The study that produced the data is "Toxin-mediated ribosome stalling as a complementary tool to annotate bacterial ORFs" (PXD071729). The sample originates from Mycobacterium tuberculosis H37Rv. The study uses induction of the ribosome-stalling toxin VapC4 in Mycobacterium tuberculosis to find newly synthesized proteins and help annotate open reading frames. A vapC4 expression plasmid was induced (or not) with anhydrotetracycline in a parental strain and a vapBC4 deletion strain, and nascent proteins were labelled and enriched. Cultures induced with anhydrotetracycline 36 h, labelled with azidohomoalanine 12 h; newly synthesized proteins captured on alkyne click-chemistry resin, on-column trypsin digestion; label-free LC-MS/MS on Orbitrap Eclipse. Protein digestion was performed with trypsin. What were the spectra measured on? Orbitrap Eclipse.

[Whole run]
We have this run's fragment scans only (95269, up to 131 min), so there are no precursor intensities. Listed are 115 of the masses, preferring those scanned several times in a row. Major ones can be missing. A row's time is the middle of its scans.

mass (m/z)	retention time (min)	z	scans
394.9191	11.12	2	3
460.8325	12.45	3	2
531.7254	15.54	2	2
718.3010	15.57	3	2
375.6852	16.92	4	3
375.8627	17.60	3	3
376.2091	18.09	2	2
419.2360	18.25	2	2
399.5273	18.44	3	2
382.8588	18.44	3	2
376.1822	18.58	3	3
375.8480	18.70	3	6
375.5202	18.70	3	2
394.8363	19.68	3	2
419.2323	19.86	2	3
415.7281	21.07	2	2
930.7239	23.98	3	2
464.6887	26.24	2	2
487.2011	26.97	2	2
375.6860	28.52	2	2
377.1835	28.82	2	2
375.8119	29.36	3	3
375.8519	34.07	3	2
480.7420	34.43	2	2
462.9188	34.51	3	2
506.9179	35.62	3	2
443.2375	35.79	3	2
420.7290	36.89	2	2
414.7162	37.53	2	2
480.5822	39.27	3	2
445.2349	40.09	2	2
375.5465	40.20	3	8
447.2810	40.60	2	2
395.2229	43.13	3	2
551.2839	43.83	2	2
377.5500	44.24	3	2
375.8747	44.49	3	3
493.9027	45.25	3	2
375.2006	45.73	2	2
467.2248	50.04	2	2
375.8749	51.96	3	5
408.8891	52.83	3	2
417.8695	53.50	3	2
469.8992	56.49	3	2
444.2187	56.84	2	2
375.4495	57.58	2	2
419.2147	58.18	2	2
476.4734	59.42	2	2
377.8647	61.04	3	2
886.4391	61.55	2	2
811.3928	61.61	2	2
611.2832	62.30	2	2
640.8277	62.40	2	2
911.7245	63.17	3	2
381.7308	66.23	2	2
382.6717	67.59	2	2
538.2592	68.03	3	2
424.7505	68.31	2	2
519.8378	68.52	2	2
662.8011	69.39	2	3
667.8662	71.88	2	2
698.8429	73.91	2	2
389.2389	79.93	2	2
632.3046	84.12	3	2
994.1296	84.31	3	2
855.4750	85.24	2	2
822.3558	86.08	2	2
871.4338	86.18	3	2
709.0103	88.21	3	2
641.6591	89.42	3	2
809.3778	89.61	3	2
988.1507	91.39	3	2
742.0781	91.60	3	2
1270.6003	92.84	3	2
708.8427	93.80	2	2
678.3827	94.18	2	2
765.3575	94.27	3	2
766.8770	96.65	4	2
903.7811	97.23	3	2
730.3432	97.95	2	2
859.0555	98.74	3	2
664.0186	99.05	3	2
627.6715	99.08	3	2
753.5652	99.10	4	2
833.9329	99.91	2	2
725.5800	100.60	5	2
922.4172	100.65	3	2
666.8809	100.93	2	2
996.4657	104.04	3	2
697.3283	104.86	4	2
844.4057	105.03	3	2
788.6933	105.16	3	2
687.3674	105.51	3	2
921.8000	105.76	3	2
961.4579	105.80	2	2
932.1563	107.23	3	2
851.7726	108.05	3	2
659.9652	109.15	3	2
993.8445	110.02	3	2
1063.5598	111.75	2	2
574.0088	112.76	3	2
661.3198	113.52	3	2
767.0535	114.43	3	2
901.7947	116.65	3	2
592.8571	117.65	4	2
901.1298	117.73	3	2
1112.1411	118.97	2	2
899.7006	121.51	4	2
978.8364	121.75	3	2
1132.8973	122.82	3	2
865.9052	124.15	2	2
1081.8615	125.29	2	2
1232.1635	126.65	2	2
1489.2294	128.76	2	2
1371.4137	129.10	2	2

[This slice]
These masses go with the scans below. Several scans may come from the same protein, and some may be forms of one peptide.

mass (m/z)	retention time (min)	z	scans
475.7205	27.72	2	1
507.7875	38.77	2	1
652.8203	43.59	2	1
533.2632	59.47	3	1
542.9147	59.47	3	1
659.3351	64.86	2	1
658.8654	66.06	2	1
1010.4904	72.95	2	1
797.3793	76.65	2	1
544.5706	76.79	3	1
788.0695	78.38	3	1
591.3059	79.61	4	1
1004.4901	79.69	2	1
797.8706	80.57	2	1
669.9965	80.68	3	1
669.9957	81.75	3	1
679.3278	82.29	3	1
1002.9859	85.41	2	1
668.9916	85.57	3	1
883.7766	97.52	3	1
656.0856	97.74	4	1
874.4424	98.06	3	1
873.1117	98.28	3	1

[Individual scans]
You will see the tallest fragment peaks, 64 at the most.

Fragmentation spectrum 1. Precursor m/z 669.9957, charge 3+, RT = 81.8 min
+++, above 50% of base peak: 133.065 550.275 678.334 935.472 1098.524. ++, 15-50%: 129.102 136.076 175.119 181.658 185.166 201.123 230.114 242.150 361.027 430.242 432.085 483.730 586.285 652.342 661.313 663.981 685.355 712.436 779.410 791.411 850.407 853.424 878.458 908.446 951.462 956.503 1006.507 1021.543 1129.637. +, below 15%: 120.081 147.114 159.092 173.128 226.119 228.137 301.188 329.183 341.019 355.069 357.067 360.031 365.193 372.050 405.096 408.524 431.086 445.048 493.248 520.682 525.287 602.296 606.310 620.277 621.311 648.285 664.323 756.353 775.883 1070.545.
Peak labels: 159.09 immonium W | 175.12 y1 | 230.11 b2 | 329.18 int SLQ | 365.19 y2 | 493.25 y3 | 550.28 y4 | 586.29 b5 | 661.31 y5-NH3 | 664.32 prec-NH3^3 | 678.33 y5 | 685.36 b6 | 775.88 y14^2 | 791.41 y6 | 878.46 y7 | 935.47 y8 | 1006.51 y9
Possible peptides:
1. TQIDQVESTAGSLQGQW[+3.9949]R (fairly high, 90%)

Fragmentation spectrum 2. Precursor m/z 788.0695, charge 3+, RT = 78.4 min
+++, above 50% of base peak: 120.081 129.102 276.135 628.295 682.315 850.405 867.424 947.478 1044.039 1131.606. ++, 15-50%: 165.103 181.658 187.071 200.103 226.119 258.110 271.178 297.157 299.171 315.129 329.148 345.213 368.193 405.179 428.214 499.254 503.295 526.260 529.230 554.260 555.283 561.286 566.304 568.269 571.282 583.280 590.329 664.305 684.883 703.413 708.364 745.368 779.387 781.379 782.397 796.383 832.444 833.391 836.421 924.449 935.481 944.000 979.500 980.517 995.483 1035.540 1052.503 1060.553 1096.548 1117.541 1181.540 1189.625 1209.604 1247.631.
Peak labels: 120.08 immonium F | 271.18 y2-NH3 | 276.14 b2 | 329.15 int QEA | 405.18 b3 | 503.30 y4 | 590.33 y5 | 703.41 y6 | 708.36 b12^2 | 782.40 prec-NH3^3 | 832.44 y7 | 935.48 y16-NH3^2 | 944.00 y16^2 | 947.48 y8 | 979.50 y17^2 | 1035.54 y18-NH3^2 | 1044.04 y18^2 | 1060.55 y9 | 1189.63 y10
Possible peptides:
1. FQEAANKQKQELDEISTNIR (high, 99%)

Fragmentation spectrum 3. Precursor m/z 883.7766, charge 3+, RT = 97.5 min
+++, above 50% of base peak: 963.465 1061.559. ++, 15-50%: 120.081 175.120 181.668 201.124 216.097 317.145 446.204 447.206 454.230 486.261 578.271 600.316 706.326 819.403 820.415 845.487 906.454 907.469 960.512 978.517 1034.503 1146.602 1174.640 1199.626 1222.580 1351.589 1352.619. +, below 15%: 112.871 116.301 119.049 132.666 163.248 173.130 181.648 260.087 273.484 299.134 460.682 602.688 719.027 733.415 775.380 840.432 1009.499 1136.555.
Peak labels: 173.13 a2 | 175.12 y1 | 201.12 b2 | 216.10 int AGS | 260.09 int SGD | 317.15 int STAG | 486.26 b5 | 578.27 y4 | 600.32 b11^2 | 706.33 y5 | 819.40 y6 | 906.45 y7 | 963.47 y8 | 1034.50 y9 | 1199.63 b11 | 1222.58 y11
Possible peptides:
1. ISGDLKTQIDQVESTAGSLQGQW[+31.9898]R (low, 40%)

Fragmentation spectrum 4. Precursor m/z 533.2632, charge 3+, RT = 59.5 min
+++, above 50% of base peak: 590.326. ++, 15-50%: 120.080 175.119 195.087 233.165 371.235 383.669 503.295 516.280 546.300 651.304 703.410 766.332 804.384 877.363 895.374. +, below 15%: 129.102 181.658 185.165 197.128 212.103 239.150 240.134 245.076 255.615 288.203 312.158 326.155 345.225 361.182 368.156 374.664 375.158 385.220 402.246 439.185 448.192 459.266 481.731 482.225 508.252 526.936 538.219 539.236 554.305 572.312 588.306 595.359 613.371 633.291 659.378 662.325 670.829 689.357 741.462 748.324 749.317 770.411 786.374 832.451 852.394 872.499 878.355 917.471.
Relative to scan 2, this peptide measures about 764.42 Da lighter. The peaks in common include scan 2's y4, y5, y6 and y7. Shifted by that mass, divided by the ion's charge: that scan's b12^2 to 326.16 (b5^2 here).
Peak labels: 120.08 b2-H2O^2 | 175.12 y1 | 239.15 b2-H2O | 240.13 b2-NH3 | 245.08 int DE | 288.20 y2 | 326.16 b5^2 | 374.66 b6-H2O^2 | 375.16 b6-NH3^2 | 383.67 b6^2 | 385.22 b3 | 402.25 y3 | 439.19 b7-H2O^2 | 448.19 b7^2 | 503.30 y4 | 538.22 b4 | 572.31 y5-H2O | 590.33 y5 | 633.29 b5-H2O | 651.30 b5 | 703.41 y6 | 748.32 b6-H2O | 766.33 b6 | 832.45 y7 | 877.36 b7-H2O | 878.36 b7-NH3 | 895.37 b7
Possible peptides:
1. QKQELDEISTNIR, carrying an aluminium ion in place of three protons (+23.958 Da) at an undetermined site (fairly high, 90%)

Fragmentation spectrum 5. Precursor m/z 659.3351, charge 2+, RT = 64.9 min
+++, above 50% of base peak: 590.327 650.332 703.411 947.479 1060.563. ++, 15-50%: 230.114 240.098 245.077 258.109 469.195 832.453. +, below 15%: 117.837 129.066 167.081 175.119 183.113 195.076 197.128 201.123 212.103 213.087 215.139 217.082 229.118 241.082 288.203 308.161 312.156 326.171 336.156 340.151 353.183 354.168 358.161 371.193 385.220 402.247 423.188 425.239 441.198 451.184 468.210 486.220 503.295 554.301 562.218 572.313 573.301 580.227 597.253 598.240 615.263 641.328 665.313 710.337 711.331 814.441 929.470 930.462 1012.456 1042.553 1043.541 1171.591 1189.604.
Relative to scan 2, this peptide measures about 1044.53 Da lighter. Shared peaks include scan 2's y4, y5, y6, y7, y8, y9 and y10.
Peak labels: 175.12 y1 | 183.11 int IS-H2O | 201.12 int IS | 217.08 int DE-CO | 229.12 int LD | 230.11 a2 | 240.10 b2-H2O | 241.08 b2-NH3 | 245.08 int DE | 258.11 b2 | 288.20 y2 | 340.15 int ELD-H2O | 353.18 b3-H2O | 354.17 b3-NH3 | 358.16 int ELD | 371.19 b3 | 385.22 y3-NH3 | 402.25 y3 | 468.21 b4-H2O | 469.20 b4-NH3 | 486.22 b4 | 503.30 y4 | 572.31 y5-H2O | 573.30 y5-NH3 | 590.33 y5 | 597.25 b5-H2O | 598.24 b5-NH3 | 615.26 b5 | 650.33 prec-H2O^2 | 703.41 y6 | 710.34 b6-H2O | 814.44 y7-H2O | 832.45 y7 | 929.47 y8-H2O | 930.46 y8-NH3 | 947.48 y8 | 1012.46 b9-H2O | 1042.55 y9-H2O | 1043.54 y9-NH3 | 1060.56 y9 | 1171.59 y10-H2O | 1189.60 y10
Possible peptides:
1. QELDEISTNIR (high, 99%)

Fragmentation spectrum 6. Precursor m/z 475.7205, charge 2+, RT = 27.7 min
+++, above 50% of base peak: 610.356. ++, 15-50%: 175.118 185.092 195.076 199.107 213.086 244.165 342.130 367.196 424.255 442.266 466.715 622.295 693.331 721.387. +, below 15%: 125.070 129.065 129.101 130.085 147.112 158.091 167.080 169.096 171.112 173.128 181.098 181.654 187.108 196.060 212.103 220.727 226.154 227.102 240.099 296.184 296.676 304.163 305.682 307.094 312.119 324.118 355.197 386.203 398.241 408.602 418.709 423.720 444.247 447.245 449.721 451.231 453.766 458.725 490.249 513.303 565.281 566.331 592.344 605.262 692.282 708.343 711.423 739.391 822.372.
Peak labels: 158.09 y1-NH3 | 175.12 y1 | 240.10 b2-H2O | 304.16 y2 | 312.12 b3-NH3 | 451.23 y3 | 466.72 prec-H2O^2 | 565.28 y4 | 605.26 y5-NH3 | 622.30 y5 | 693.33 y6 | 822.37 y7
Possible peptides:
1. QEAGNFER (high, 99%)

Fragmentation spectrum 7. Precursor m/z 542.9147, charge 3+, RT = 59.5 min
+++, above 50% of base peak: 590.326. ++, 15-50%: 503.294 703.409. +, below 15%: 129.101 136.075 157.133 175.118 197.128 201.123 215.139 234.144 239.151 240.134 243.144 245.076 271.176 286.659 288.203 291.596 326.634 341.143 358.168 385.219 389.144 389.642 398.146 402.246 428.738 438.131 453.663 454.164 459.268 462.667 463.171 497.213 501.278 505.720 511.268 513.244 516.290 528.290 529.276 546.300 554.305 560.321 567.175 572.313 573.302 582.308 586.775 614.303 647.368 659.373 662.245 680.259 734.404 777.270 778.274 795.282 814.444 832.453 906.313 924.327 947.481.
Relative to scan 4, the neutral mass is about 28.95 Da heavier. The peaks in common include scan 4's b3, y1, y2, y3, y4, y5, y6 and y7. Moved by the same mass, divided by the ion's charge: scan 4's b4 to 567.18, b5 to 680.26, b6 to 795.28, b6^2 to 398.15, b7 to 924.33.
Peak labels: 175.12 y1 | 201.12 int IS | 239.15 b2-H2O | 240.13 b2-NH3 | 243.14 y4-H2O^2 | 245.08 int DE | 271.18 y2-NH3 | 286.66 y5-H2O^2 | 288.20 y2 | 385.22 b3 | 389.14 b6-H2O^2 | 398.15 b6^2 | 402.25 y3 | 453.66 b7-H2O^2 | 462.67 b7^2 | 463.17 b7^2 13C | 503.29 y4 | 567.18 b4 | 572.31 y5-H2O | 573.30 y5-NH3 | 590.33 y5 | 662.25 b5-H2O | 680.26 b5 | 703.41 y6 | 777.27 b6-H2O | 795.28 b6 | 814.44 y7-H2O | 832.45 y7 | 906.31 b7-H2O | 924.33 b7 | 947.48 y8
Possible peptides:
1. QKQELDEISTNIR with an iron(III) ion in place of three protons (+52.911 Da); the site is not settled (fairly high, 90%)

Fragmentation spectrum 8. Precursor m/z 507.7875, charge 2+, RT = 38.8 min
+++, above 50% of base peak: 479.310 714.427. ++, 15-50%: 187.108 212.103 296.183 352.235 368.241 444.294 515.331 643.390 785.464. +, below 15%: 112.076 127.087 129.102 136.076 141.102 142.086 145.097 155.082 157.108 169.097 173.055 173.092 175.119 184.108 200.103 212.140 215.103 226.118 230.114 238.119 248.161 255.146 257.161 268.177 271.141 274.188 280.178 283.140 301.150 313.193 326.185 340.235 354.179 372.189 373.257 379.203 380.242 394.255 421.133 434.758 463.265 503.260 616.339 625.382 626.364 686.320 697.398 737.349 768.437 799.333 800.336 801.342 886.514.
Peak labels: 157.11 y1-H2O | 175.12 y1 | 212.10 b3-H2O | 230.11 b3 | 257.16 y2-NH3 | 271.14 int AAQ | 274.19 y2 | 283.14 b4-H2O | 301.15 b4 | 354.18 b5-H2O | 372.19 b5 | 373.26 y3 | 434.76 y9-H2O^2 | 444.29 y4 | 463.27 y10-H2O^2 | 515.33 y5 | 626.36 y6-NH3 | 643.39 y6 | 697.40 y7-NH3 | 714.43 y7 | 768.44 y8-NH3 | 785.46 y8 | 886.51 y9
Possible peptides:
1. AGTAAQAAVVR (high, 99%)

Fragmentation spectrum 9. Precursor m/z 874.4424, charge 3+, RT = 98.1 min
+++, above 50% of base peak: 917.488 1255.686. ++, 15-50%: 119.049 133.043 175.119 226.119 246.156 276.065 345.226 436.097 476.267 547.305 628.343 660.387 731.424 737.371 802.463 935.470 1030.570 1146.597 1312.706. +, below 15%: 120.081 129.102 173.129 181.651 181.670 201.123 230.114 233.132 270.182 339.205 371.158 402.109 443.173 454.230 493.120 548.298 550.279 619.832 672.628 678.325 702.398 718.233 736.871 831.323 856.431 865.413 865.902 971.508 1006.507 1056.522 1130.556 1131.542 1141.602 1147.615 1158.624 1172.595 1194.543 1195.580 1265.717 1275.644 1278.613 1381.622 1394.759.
Peak labels: 173.13 a2 | 175.12 y1 | 201.12 b2 | 550.28 y4 | 935.47 y8 | 1006.51 y9 | 1056.52 b21-NH3^2
Possible peptides:
1. ISGDLKTQIDQVESTAGSLQGQW[+3.9949]R (low, 40%)

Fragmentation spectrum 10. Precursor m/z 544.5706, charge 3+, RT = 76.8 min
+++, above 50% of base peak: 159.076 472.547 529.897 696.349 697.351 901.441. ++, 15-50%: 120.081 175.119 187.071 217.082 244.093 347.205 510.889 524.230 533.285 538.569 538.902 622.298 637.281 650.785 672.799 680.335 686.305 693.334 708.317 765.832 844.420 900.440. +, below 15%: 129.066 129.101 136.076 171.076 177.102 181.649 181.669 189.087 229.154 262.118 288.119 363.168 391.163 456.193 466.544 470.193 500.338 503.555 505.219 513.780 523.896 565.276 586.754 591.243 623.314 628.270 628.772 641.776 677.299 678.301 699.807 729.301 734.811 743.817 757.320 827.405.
Relative to scan 6, this peptide measures about 681.26 Da heavier. Recurring here: that scan's y1, y4, y5 and y6.
Peak labels: 120.08 immonium F | 175.12 y1 | 189.09 a2 | 217.08 b2 | 288.12 b3 | 391.16 int NFE | 472.55 y13^3 | 510.89 y14^3 | 538.57 prec-H2O^3 | 538.90 prec-NH3^3 | 565.28 y4 | 586.75 y10^2 | 622.30 y5 | 628.27 y11-H2O^2 | 628.77 y11-NH3^2 | 637.28 y11^2 | 672.80 y12^2 | 693.33 y6 | 699.81 y13-NH3^2 | 708.32 y13^2 | 757.32 y14-NH3^2 | 765.83 y14^2
Possible peptides:
1. TDAATLAQEAGNFER with a calcium ion in place of two protons (+37.947 Da) (unlocalised) (fairly high, 90%)

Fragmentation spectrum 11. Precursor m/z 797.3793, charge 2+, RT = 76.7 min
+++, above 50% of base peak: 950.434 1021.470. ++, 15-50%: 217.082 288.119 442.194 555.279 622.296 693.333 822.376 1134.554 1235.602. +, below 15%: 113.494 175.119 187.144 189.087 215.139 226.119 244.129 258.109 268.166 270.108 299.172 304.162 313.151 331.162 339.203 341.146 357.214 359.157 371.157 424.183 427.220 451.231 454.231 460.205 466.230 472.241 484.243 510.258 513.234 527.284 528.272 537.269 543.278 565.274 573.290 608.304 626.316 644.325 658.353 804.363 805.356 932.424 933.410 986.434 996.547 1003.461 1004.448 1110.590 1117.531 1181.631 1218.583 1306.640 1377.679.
Relative to scan 10, the neutral mass is about 37.95 Da lighter. Shared peaks include that scan's b2, b3, y1, y4, y5 and y6.
Peak labels: 175.12 y1 | 187.14 int TL-CO | 189.09 a2 | 215.14 int TL | 217.08 b2 | 226.12 int AAT-H2O | 244.13 int AAT | 258.11 int QE | 270.11 b3-H2O | 288.12 b3 | 304.16 y2 | 331.16 a4 | 341.15 b4-H2O | 357.21 int AATL | 359.16 b4 | 442.19 b5-H2O | 451.23 y3 | 460.21 b5 | 555.28 b6-H2O | 565.27 y4 | 573.29 b6 | 622.30 y5 | 626.32 b7-H2O | 644.33 b7 | 693.33 y6 | 804.36 y7-H2O | 805.36 y7-NH3 | 822.38 y7 | 932.42 y8-H2O | 933.41 y8-NH3 | 950.43 y8 | 1003.46 y9-H2O | 1004.45 y9-NH3 | 1021.47 y9 | 1117.53 y10-NH3 | 1134.55 y10 | 1218.58 y11-NH3 | 1235.60 y11 | 1306.64 y12 | 1377.68 y13
Possible peptides:
1. TDAATLAQEAGNFER (high, 99%)

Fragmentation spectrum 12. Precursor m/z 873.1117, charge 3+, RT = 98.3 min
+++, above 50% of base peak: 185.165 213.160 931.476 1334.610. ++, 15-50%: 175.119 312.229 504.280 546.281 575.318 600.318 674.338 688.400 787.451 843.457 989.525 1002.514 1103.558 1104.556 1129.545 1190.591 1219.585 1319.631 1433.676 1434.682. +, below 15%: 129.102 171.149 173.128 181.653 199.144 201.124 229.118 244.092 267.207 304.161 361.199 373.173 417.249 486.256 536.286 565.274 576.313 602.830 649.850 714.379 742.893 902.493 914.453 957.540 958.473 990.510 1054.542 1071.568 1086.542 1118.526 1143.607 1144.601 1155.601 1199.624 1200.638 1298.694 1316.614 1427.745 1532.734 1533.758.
Peak labels: 173.13 a2 | 175.12 y1 | 201.12 b2 | 361.20 y2 | 373.17 b4 | 486.26 b5 | 536.29 b10^2 | 546.28 y4 | 600.32 b11^2 | 649.85 b12^2 | 674.34 y5 | 714.38 b13^2 | 843.46 b8 | 914.45 y8-NH3 | 931.48 y8 | 1002.51 y9 | 1054.54 b10-NH3 | 1071.57 b10 | 1086.54 y10-NH3 | 1103.56 y10 | 1190.59 y11 | 1199.62 b11 | 1298.69 b12 | 1319.63 y12 | 1427.75 b13
Possible peptides:
1. ISGDLKTQIDQVESTAGSLQGQWR (high, 99%)
Probably co-isolated: VLVVDDDSDVLASLER (2+), giving 213.16 b2 | 304.16 y2 | 312.23 b3 | 417.25 y3 | 504.28 y4 | 575.32 y5 | 688.40 y6 | 902.49 y8 | 989.53 y9 | 1104.56 y10 | 1219.59 y11 | 1334.61 y12 | 1433.68 y13

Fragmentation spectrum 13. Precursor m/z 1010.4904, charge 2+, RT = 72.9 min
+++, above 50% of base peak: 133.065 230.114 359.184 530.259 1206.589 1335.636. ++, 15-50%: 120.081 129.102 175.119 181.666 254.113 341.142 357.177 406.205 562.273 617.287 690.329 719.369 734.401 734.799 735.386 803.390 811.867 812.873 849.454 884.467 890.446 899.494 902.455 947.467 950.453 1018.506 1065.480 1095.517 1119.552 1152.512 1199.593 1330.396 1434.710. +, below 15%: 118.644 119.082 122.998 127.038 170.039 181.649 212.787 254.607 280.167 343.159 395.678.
Compared with scan 1, this peptide measures about 12.00 Da heavier. Recurring here: that scan's b2 and y1. Shifted by that mass: that scan's y4 to 562.27, y5 to 690.33, y7 to 890.45, y8 to 947.47, y9 to 1018.51.
Peak labels: 175.12 y1 | 230.11 b2 | 343.16 int DQV | 357.18 int QID | 359.18 y2-H2O | 562.27 y4 | 690.33 y5 | 890.45 y7 | 947.47 y8 | 1018.51 y9 | 1119.55 y10 | 1206.59 y11 | 1335.64 y12 | 1434.71 y13
Possible peptides:
1. TQIDQVESTAGSLQGQW[+15.9949]R (medium, 70%)

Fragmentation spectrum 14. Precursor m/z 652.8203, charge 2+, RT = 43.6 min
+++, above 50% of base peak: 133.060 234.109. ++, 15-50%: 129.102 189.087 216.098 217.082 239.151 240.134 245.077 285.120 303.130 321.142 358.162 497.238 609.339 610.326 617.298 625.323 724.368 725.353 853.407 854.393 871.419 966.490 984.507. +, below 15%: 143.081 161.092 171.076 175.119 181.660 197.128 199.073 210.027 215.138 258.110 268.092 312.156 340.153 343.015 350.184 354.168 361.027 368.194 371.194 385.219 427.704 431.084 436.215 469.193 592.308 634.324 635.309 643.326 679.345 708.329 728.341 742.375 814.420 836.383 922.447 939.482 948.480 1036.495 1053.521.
Peak labels: 133.06 y1 | 161.09 int ST-CO | 171.08 int ST-H2O | 189.09 int ST | 216.10 y2-H2O | 217.08 y2-NH3 | 234.11 y2 | 239.15 b2-H2O | 240.13 b2-NH3 | 245.08 int DE | 258.11 int QE | 303.13 y3-H2O | 321.14 y3 | 340.15 int ELD-H2O | 358.16 int ELD | 368.19 b3-NH3 | 371.19 int QEL | 385.22 b3 | 427.70 b7-NH3^2 | 436.22 b7^2 | 497.24 b4-NH3 | 609.34 b5-H2O | 610.33 b5-NH3 | 724.37 b6-H2O | 725.35 b6-NH3 | 742.38 b6 | 853.41 b7-H2O | 854.39 b7-NH3 | 871.42 b7 | 966.49 b8-H2O | 984.51 b8 | 1053.52 b9-H2O
Possible peptides:
1. QKQELDEISTN (high, 99%)

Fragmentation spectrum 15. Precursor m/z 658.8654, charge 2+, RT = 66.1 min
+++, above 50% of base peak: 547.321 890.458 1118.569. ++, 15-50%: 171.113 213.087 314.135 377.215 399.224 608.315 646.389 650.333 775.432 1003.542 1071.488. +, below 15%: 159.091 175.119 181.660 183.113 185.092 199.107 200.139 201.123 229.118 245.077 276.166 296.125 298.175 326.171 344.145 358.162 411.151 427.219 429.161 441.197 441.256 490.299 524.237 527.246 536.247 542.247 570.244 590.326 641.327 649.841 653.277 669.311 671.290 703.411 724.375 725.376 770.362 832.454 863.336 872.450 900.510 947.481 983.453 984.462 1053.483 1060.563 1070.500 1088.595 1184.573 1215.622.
Peak labels: 175.12 y1 | 590.33 y5 | 703.41 y6 | 832.45 y7 | 947.48 y8 | 1060.56 y9
Possible peptides:
1. QKLDEISTNIR (fairly high, 90%)
Probably co-isolated: TPDIDEVGITTR (2+), giving 199.11 b2 | 276.17 y2 | 314.14 b3 | 377.22 y3 | 427.22 b4 | 490.30 y4 | 542.25 b5 | 547.32 y5 | 646.39 y6 | 671.29 b6 | 770.36 b7 | 775.43 y7 | 890.46 y8 | 1003.54 y9 | 1118.57 y10 | 1215.62 y11

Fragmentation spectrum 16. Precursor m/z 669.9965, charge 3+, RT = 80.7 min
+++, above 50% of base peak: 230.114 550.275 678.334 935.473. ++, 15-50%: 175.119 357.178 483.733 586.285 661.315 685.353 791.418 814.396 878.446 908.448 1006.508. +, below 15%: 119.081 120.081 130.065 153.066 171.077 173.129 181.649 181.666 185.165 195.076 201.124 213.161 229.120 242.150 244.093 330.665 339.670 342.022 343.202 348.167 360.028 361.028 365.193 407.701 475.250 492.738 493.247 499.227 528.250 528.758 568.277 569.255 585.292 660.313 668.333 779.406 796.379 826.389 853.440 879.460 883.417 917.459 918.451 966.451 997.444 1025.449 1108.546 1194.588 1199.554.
The same precursor as scan 1. The peaks in common include that scan's y1, y2, y4, y5, y6, y7, y8 and y9.
Peak labels: 173.13 int SL-CO | 175.12 y1 | 201.12 int SL | 229.12 int ID | 230.11 b2 | 242.15 int QI | 244.09 int DQ | 339.67 y5^2 | 343.20 b3 | 348.17 y2-NH3 | 357.18 int QID | 365.19 y2 | 550.28 y4 | 568.28 b5-H2O | 569.26 b5-NH3 | 586.29 b5 | 678.33 y5 | 685.35 b6 | 791.42 y6 | 796.38 b7-H2O | 814.40 b7 | 878.45 y7 | 883.42 b8-H2O | 917.46 y8-H2O | 918.45 y8-NH3 | 935.47 y8 | 1006.51 y9 | 1194.59 y11 | 1199.55 b12-H2O
Possible peptides:
1. TQIDQVESTAGSLQGQW[+3.9949]R (fairly high, 90%)

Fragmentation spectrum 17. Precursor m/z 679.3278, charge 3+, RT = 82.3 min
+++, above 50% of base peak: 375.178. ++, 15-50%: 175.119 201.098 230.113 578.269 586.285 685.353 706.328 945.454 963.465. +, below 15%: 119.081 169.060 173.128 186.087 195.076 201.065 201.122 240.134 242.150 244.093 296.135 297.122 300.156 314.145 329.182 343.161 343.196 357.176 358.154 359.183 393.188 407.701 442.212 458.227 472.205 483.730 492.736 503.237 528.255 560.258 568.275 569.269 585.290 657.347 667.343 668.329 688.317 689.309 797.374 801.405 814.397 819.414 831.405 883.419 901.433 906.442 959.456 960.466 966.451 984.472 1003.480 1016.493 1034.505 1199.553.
Relative to scan 16, this peptide measures about 27.99 Da heavier. The peaks in common include scan 16's b2, b3, b5, b6, b7 and y1. Moved by the same mass: scan 16's y2 to 393.19, y4 to 578.27, y5 to 706.33, y6 to 819.41, y7 to 906.44.
Peak labels: 173.13 int SL-CO | 175.12 y1 | 186.09 int QG | 201.12 int SL | 230.11 b2 | 242.15 int QI | 244.09 int DQ | 314.15 int QGQ | 329.18 int SLQ | 343.16 int DQV | 343.20 b3 | 357.18 int QID | 375.18 y2-H2O | 393.19 y2 | 458.23 b4 | 472.21 int DQVE | 503.24 y3-H2O | 560.26 y4-H2O | 568.28 y10^2 | 578.27 y4 | 586.29 b5 | 667.34 b6-H2O | 668.33 b6-NH3 | 685.35 b6 | 689.31 y5-NH3 | 706.33 y5 | 797.37 b7-NH3 | 814.40 b7 | 819.41 y6 | 883.42 b8-H2O | 901.43 b8 | 906.44 y7 | 945.45 y8-H2O | 959.46 y17-NH3^2 | 963.47 y8 | 984.47 b9-H2O | 1016.49 y9-H2O | 1034.51 y9 | 1199.55 b12-H2O
Possible peptides:
1. TQIDQVESTAGSLQGQW[+31.9898]R (fairly high, 90%)

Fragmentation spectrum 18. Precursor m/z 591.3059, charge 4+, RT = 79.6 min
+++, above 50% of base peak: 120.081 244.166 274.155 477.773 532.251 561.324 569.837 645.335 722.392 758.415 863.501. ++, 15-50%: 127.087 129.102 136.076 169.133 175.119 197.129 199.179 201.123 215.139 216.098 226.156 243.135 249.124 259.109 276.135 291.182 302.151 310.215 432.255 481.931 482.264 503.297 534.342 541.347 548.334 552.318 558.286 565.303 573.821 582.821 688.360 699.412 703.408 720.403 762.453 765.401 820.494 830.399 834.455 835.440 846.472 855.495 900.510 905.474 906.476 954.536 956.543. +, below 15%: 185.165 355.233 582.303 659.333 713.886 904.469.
Same neutral mass as scan 2, in a different charge state. Recurring here: scan 2's b2, y4 and y6.
Peak labels: 120.08 immonium F | 175.12 y1 | 259.11 b2-NH3 | 276.14 b2 | 503.30 y4 | 659.33 y11^2 | 703.41 y6 | 830.40 b14^2
Possible peptides:
1. FQEAANKQKQELDEISTNIR (fairly high, 90%)
Probably co-isolated: DIPVLIGGGGER (2+), giving 532.25 y6 | 645.34 y7 | 758.42 y8 | 954.54 y10

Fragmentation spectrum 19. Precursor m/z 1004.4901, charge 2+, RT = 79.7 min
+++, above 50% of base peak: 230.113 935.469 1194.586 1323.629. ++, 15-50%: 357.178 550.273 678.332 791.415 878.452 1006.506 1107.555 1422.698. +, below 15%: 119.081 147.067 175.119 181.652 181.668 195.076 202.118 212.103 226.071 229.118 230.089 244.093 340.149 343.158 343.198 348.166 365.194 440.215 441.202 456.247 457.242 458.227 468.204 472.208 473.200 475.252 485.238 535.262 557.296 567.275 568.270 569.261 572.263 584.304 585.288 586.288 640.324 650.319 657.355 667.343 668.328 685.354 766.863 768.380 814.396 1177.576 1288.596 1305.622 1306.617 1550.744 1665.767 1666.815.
Same neutral mass as scan 1, at another charge, but 2 min earlier. The peaks in common include that scan's y1, y2, y4, y5, y6, y7, y8 and y9.
Peak labels: 175.12 y1 | 202.12 a2 | 212.10 b2-H2O | 229.12 int ID | 230.11 b2 | 244.09 int DQ | 343.20 b3 | 348.17 y2-NH3 | 357.18 int QID | 365.19 y2 | 440.22 b4-H2O | 441.20 b4-NH3 | 456.25 int IDQV | 458.23 b4 | 485.24 int QIDQ | 550.27 y4 | 568.27 b5-H2O | 569.26 b5-NH3 | 586.29 b5 | 657.36 a6 | 667.34 b6-H2O | 668.33 b6-NH3 | 678.33 y5 | 685.35 b6 | 791.42 y6 | 814.40 b7 | 878.45 y7 | 935.47 y8 | 1006.51 y9 | 1107.56 y10 | 1194.59 y11 | 1305.62 y12-H2O | 1306.62 y12-H2O 13C | 1323.63 y12 | 1422.70 y13 | 1550.74 y14
Possible peptides:
1. TQIDQVESTAGSLQGQW[+3.9949]R (fairly high, 90%)

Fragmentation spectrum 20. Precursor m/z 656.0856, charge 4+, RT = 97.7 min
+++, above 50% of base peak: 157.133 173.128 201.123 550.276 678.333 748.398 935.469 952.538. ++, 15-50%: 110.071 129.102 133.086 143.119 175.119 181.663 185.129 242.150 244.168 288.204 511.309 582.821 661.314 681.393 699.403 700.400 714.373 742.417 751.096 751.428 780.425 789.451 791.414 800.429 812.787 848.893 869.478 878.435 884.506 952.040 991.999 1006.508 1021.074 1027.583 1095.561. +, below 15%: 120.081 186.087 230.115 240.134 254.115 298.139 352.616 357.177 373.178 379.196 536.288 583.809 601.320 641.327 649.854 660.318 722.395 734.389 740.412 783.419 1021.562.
Against scan 12, the neutral mass is about 4.00 Da heavier. Shared peaks include that scan's b2, b10^2, b12^2, b13^2 and y1. Moved by the same mass: that scan's y4 to 550.28, y5 to 678.33, y8 to 935.47, y9 to 1006.51.
Peak labels: 173.13 a2 | 175.12 y1 | 201.12 b2 | 230.12 int TAG | 240.13 b3-H2O | 357.18 int QID | 536.29 b10^2 | 550.28 y4 | 649.85 b12^2 | 678.33 y5 | 714.37 b13^2 | 791.41 y6 | 935.47 y8 | 1006.51 y9
Possible peptides:
1. ISGDLKTQIDQVESTAGSLQGQW[+3.9949]R (fairly high, 85%)

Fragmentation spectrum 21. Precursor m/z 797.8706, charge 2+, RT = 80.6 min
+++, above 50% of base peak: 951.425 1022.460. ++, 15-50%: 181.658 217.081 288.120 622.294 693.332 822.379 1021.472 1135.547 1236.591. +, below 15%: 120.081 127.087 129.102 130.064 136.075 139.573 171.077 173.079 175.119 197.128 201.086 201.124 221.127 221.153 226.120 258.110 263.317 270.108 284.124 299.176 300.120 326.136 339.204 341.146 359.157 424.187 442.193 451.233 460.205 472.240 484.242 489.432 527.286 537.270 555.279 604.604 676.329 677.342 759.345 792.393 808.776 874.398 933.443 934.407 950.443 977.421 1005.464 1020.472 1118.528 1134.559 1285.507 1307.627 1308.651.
Compared with scan 11, this peptide measures about 0.98 Da heavier. The peaks in common include scan 11's b3, b4, b5, y1, y3, y5, y6 and y7. Shifted by that mass: scan 11's y8 to 951.43, y9 to 1022.46, y10 to 1135.55, y11 to 1236.59, y12 to 1307.63.
Peak labels: 120.08 immonium F | 175.12 y1 | 201.09 int AQ[+0.9840] | 217.08 b2 | 258.11 int DAA | 270.11 b3-H2O | 288.12 b3 | 341.15 b4-H2O | 359.16 b4 | 442.19 b5-H2O | 451.23 y3 | 460.21 b5 | 555.28 b6-H2O | 622.29 y5 | 693.33 y6 | 822.38 y7 | 934.41 y8-NH3 | 951.43 y8 | 1022.46 y9 | 1118.53 y10-NH3 | 1135.55 y10 | 1236.59 y11 | 1307.63 y12
Possible peptides:
1. TDAATLAQ[+0.9840]EAGNFER (high, 99%)

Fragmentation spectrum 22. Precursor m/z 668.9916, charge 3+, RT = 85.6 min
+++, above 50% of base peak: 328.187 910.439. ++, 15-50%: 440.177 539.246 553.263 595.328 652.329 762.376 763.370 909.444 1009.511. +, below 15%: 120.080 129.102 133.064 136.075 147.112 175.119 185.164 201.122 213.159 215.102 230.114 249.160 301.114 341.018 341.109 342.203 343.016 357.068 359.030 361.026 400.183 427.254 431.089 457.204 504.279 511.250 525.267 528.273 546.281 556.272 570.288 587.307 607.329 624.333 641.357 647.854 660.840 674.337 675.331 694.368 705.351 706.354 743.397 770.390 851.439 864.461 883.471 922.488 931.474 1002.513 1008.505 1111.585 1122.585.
Peak labels: 175.12 y1 | 230.11 b2 | 546.28 y4 | 674.34 y5 | 770.39 y6-NH3 | 931.47 y8 | 1002.51 y9
Possible peptides:
1. TQIDQ[+0.9840]VESTAGSLQGQWR (very low, 30%)

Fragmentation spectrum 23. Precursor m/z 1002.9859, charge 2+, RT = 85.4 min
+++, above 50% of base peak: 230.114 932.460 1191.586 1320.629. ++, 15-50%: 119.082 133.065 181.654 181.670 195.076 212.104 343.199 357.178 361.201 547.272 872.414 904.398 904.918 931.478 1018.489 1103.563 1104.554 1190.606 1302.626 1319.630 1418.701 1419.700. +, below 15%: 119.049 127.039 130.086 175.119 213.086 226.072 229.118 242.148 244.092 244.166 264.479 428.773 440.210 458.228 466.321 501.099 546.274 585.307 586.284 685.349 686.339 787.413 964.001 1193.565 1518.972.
Relative to scan 1, this peptide measures about 3.01 Da lighter. Shared peaks include that scan's b2, b5, b6 and y1. Moved by the same mass: scan 1's y4 to 547.27, y8 to 932.46.
Peak labels: 175.12 y1 | 212.10 b2-H2O | 213.09 b2-NH3 | 229.12 int ID | 230.11 b2 | 244.09 int DQ | 343.20 b3 | 357.18 int QID | 361.20 y2 | 440.21 b4-H2O | 458.23 b4 | 547.27 y4 | 586.28 b5 | 685.35 b6 | 932.46 y8 | 1104.55 y10 | 1191.59 y11 | 1302.63 y12-H2O | 1320.63 y12 | 1419.70 y13
Possible peptides:
1. TQIDQVESTAGSLQGQ[+0.9840]WR (low, 55%)
2. TQIDQVESTAGSLQ[+0.9840]GQWR (very low, 35%)

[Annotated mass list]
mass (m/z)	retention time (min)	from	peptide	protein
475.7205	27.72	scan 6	QEAGNFER	esxB
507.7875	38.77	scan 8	AGTAAQAAVVR	esxB
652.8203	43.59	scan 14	QKQELDEISTN	esxB
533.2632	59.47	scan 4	QKQELDEISTNIR with an aluminium ion in place of three protons (+23.958 Da); the site is not settled	esxB
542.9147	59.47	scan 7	QKQELDEISTNIR, carrying an iron(III) ion in place of three protons (+52.911 Da) at an undetermined site	esxB
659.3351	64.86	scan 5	QELDEISTNIR	esxB
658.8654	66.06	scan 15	QKLDEISTNIR	a variant or close relative of esxB
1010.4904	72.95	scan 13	TQIDQVESTAGSLQGQW[+15.9949]R (uncertain)	esxB, if the peptide is right
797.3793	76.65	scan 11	TDAATLAQEAGNFER	esxB
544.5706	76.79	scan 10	TDAATLAQEAGNFER + a calcium ion in place of two protons (+37.947 Da) (site open)	esxB
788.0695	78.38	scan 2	FQEAANKQKQELDEISTNIR	esxB
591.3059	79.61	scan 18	FQEAANKQKQELDEISTNIR	esxB
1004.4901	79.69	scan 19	TQIDQVESTAGSLQGQW[+3.9949]R	esxB
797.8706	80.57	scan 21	TDAATLAQ[+0.9840]EAGNFER	esxB
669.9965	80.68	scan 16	TQIDQVESTAGSLQGQW[+3.9949]R	esxB
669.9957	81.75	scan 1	TQIDQVESTAGSLQGQW[+3.9949]R	esxB
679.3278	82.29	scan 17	TQIDQVESTAGSLQGQW[+31.9898]R	esxB
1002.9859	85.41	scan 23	TQIDQVESTAGSLQGQ[+0.9840]WR (site uncertain)	esxB
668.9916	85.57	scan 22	TQIDQ[+0.9840]VESTAGSLQGQWR (only a guess)	esxB, if the peptide is right
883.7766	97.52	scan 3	ISGDLKTQIDQVESTAGSLQGQW[+31.9898]R (only a guess)	esxB, if the peptide is right
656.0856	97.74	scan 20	ISGDLKTQIDQVESTAGSLQGQW[+3.9949]R	esxB
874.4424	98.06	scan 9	ISGDLKTQIDQVESTAGSLQGQW[+3.9949]R (only a guess)	esxB, if the peptide is right
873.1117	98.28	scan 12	ISGDLKTQIDQVESTAGSLQGQWR	esxB

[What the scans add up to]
- Scans 1, 2, 4, 5, 6, 7, 8, 10, 11, 12, 14, 15, 16, 17, 18, 19, 20, 21 and 23: 10 peptides of ESAT-6-like protein EsxB (esxB, P9WNK5) or of its close relatives. Scans 3, 9, 13 and 22 may belong here too.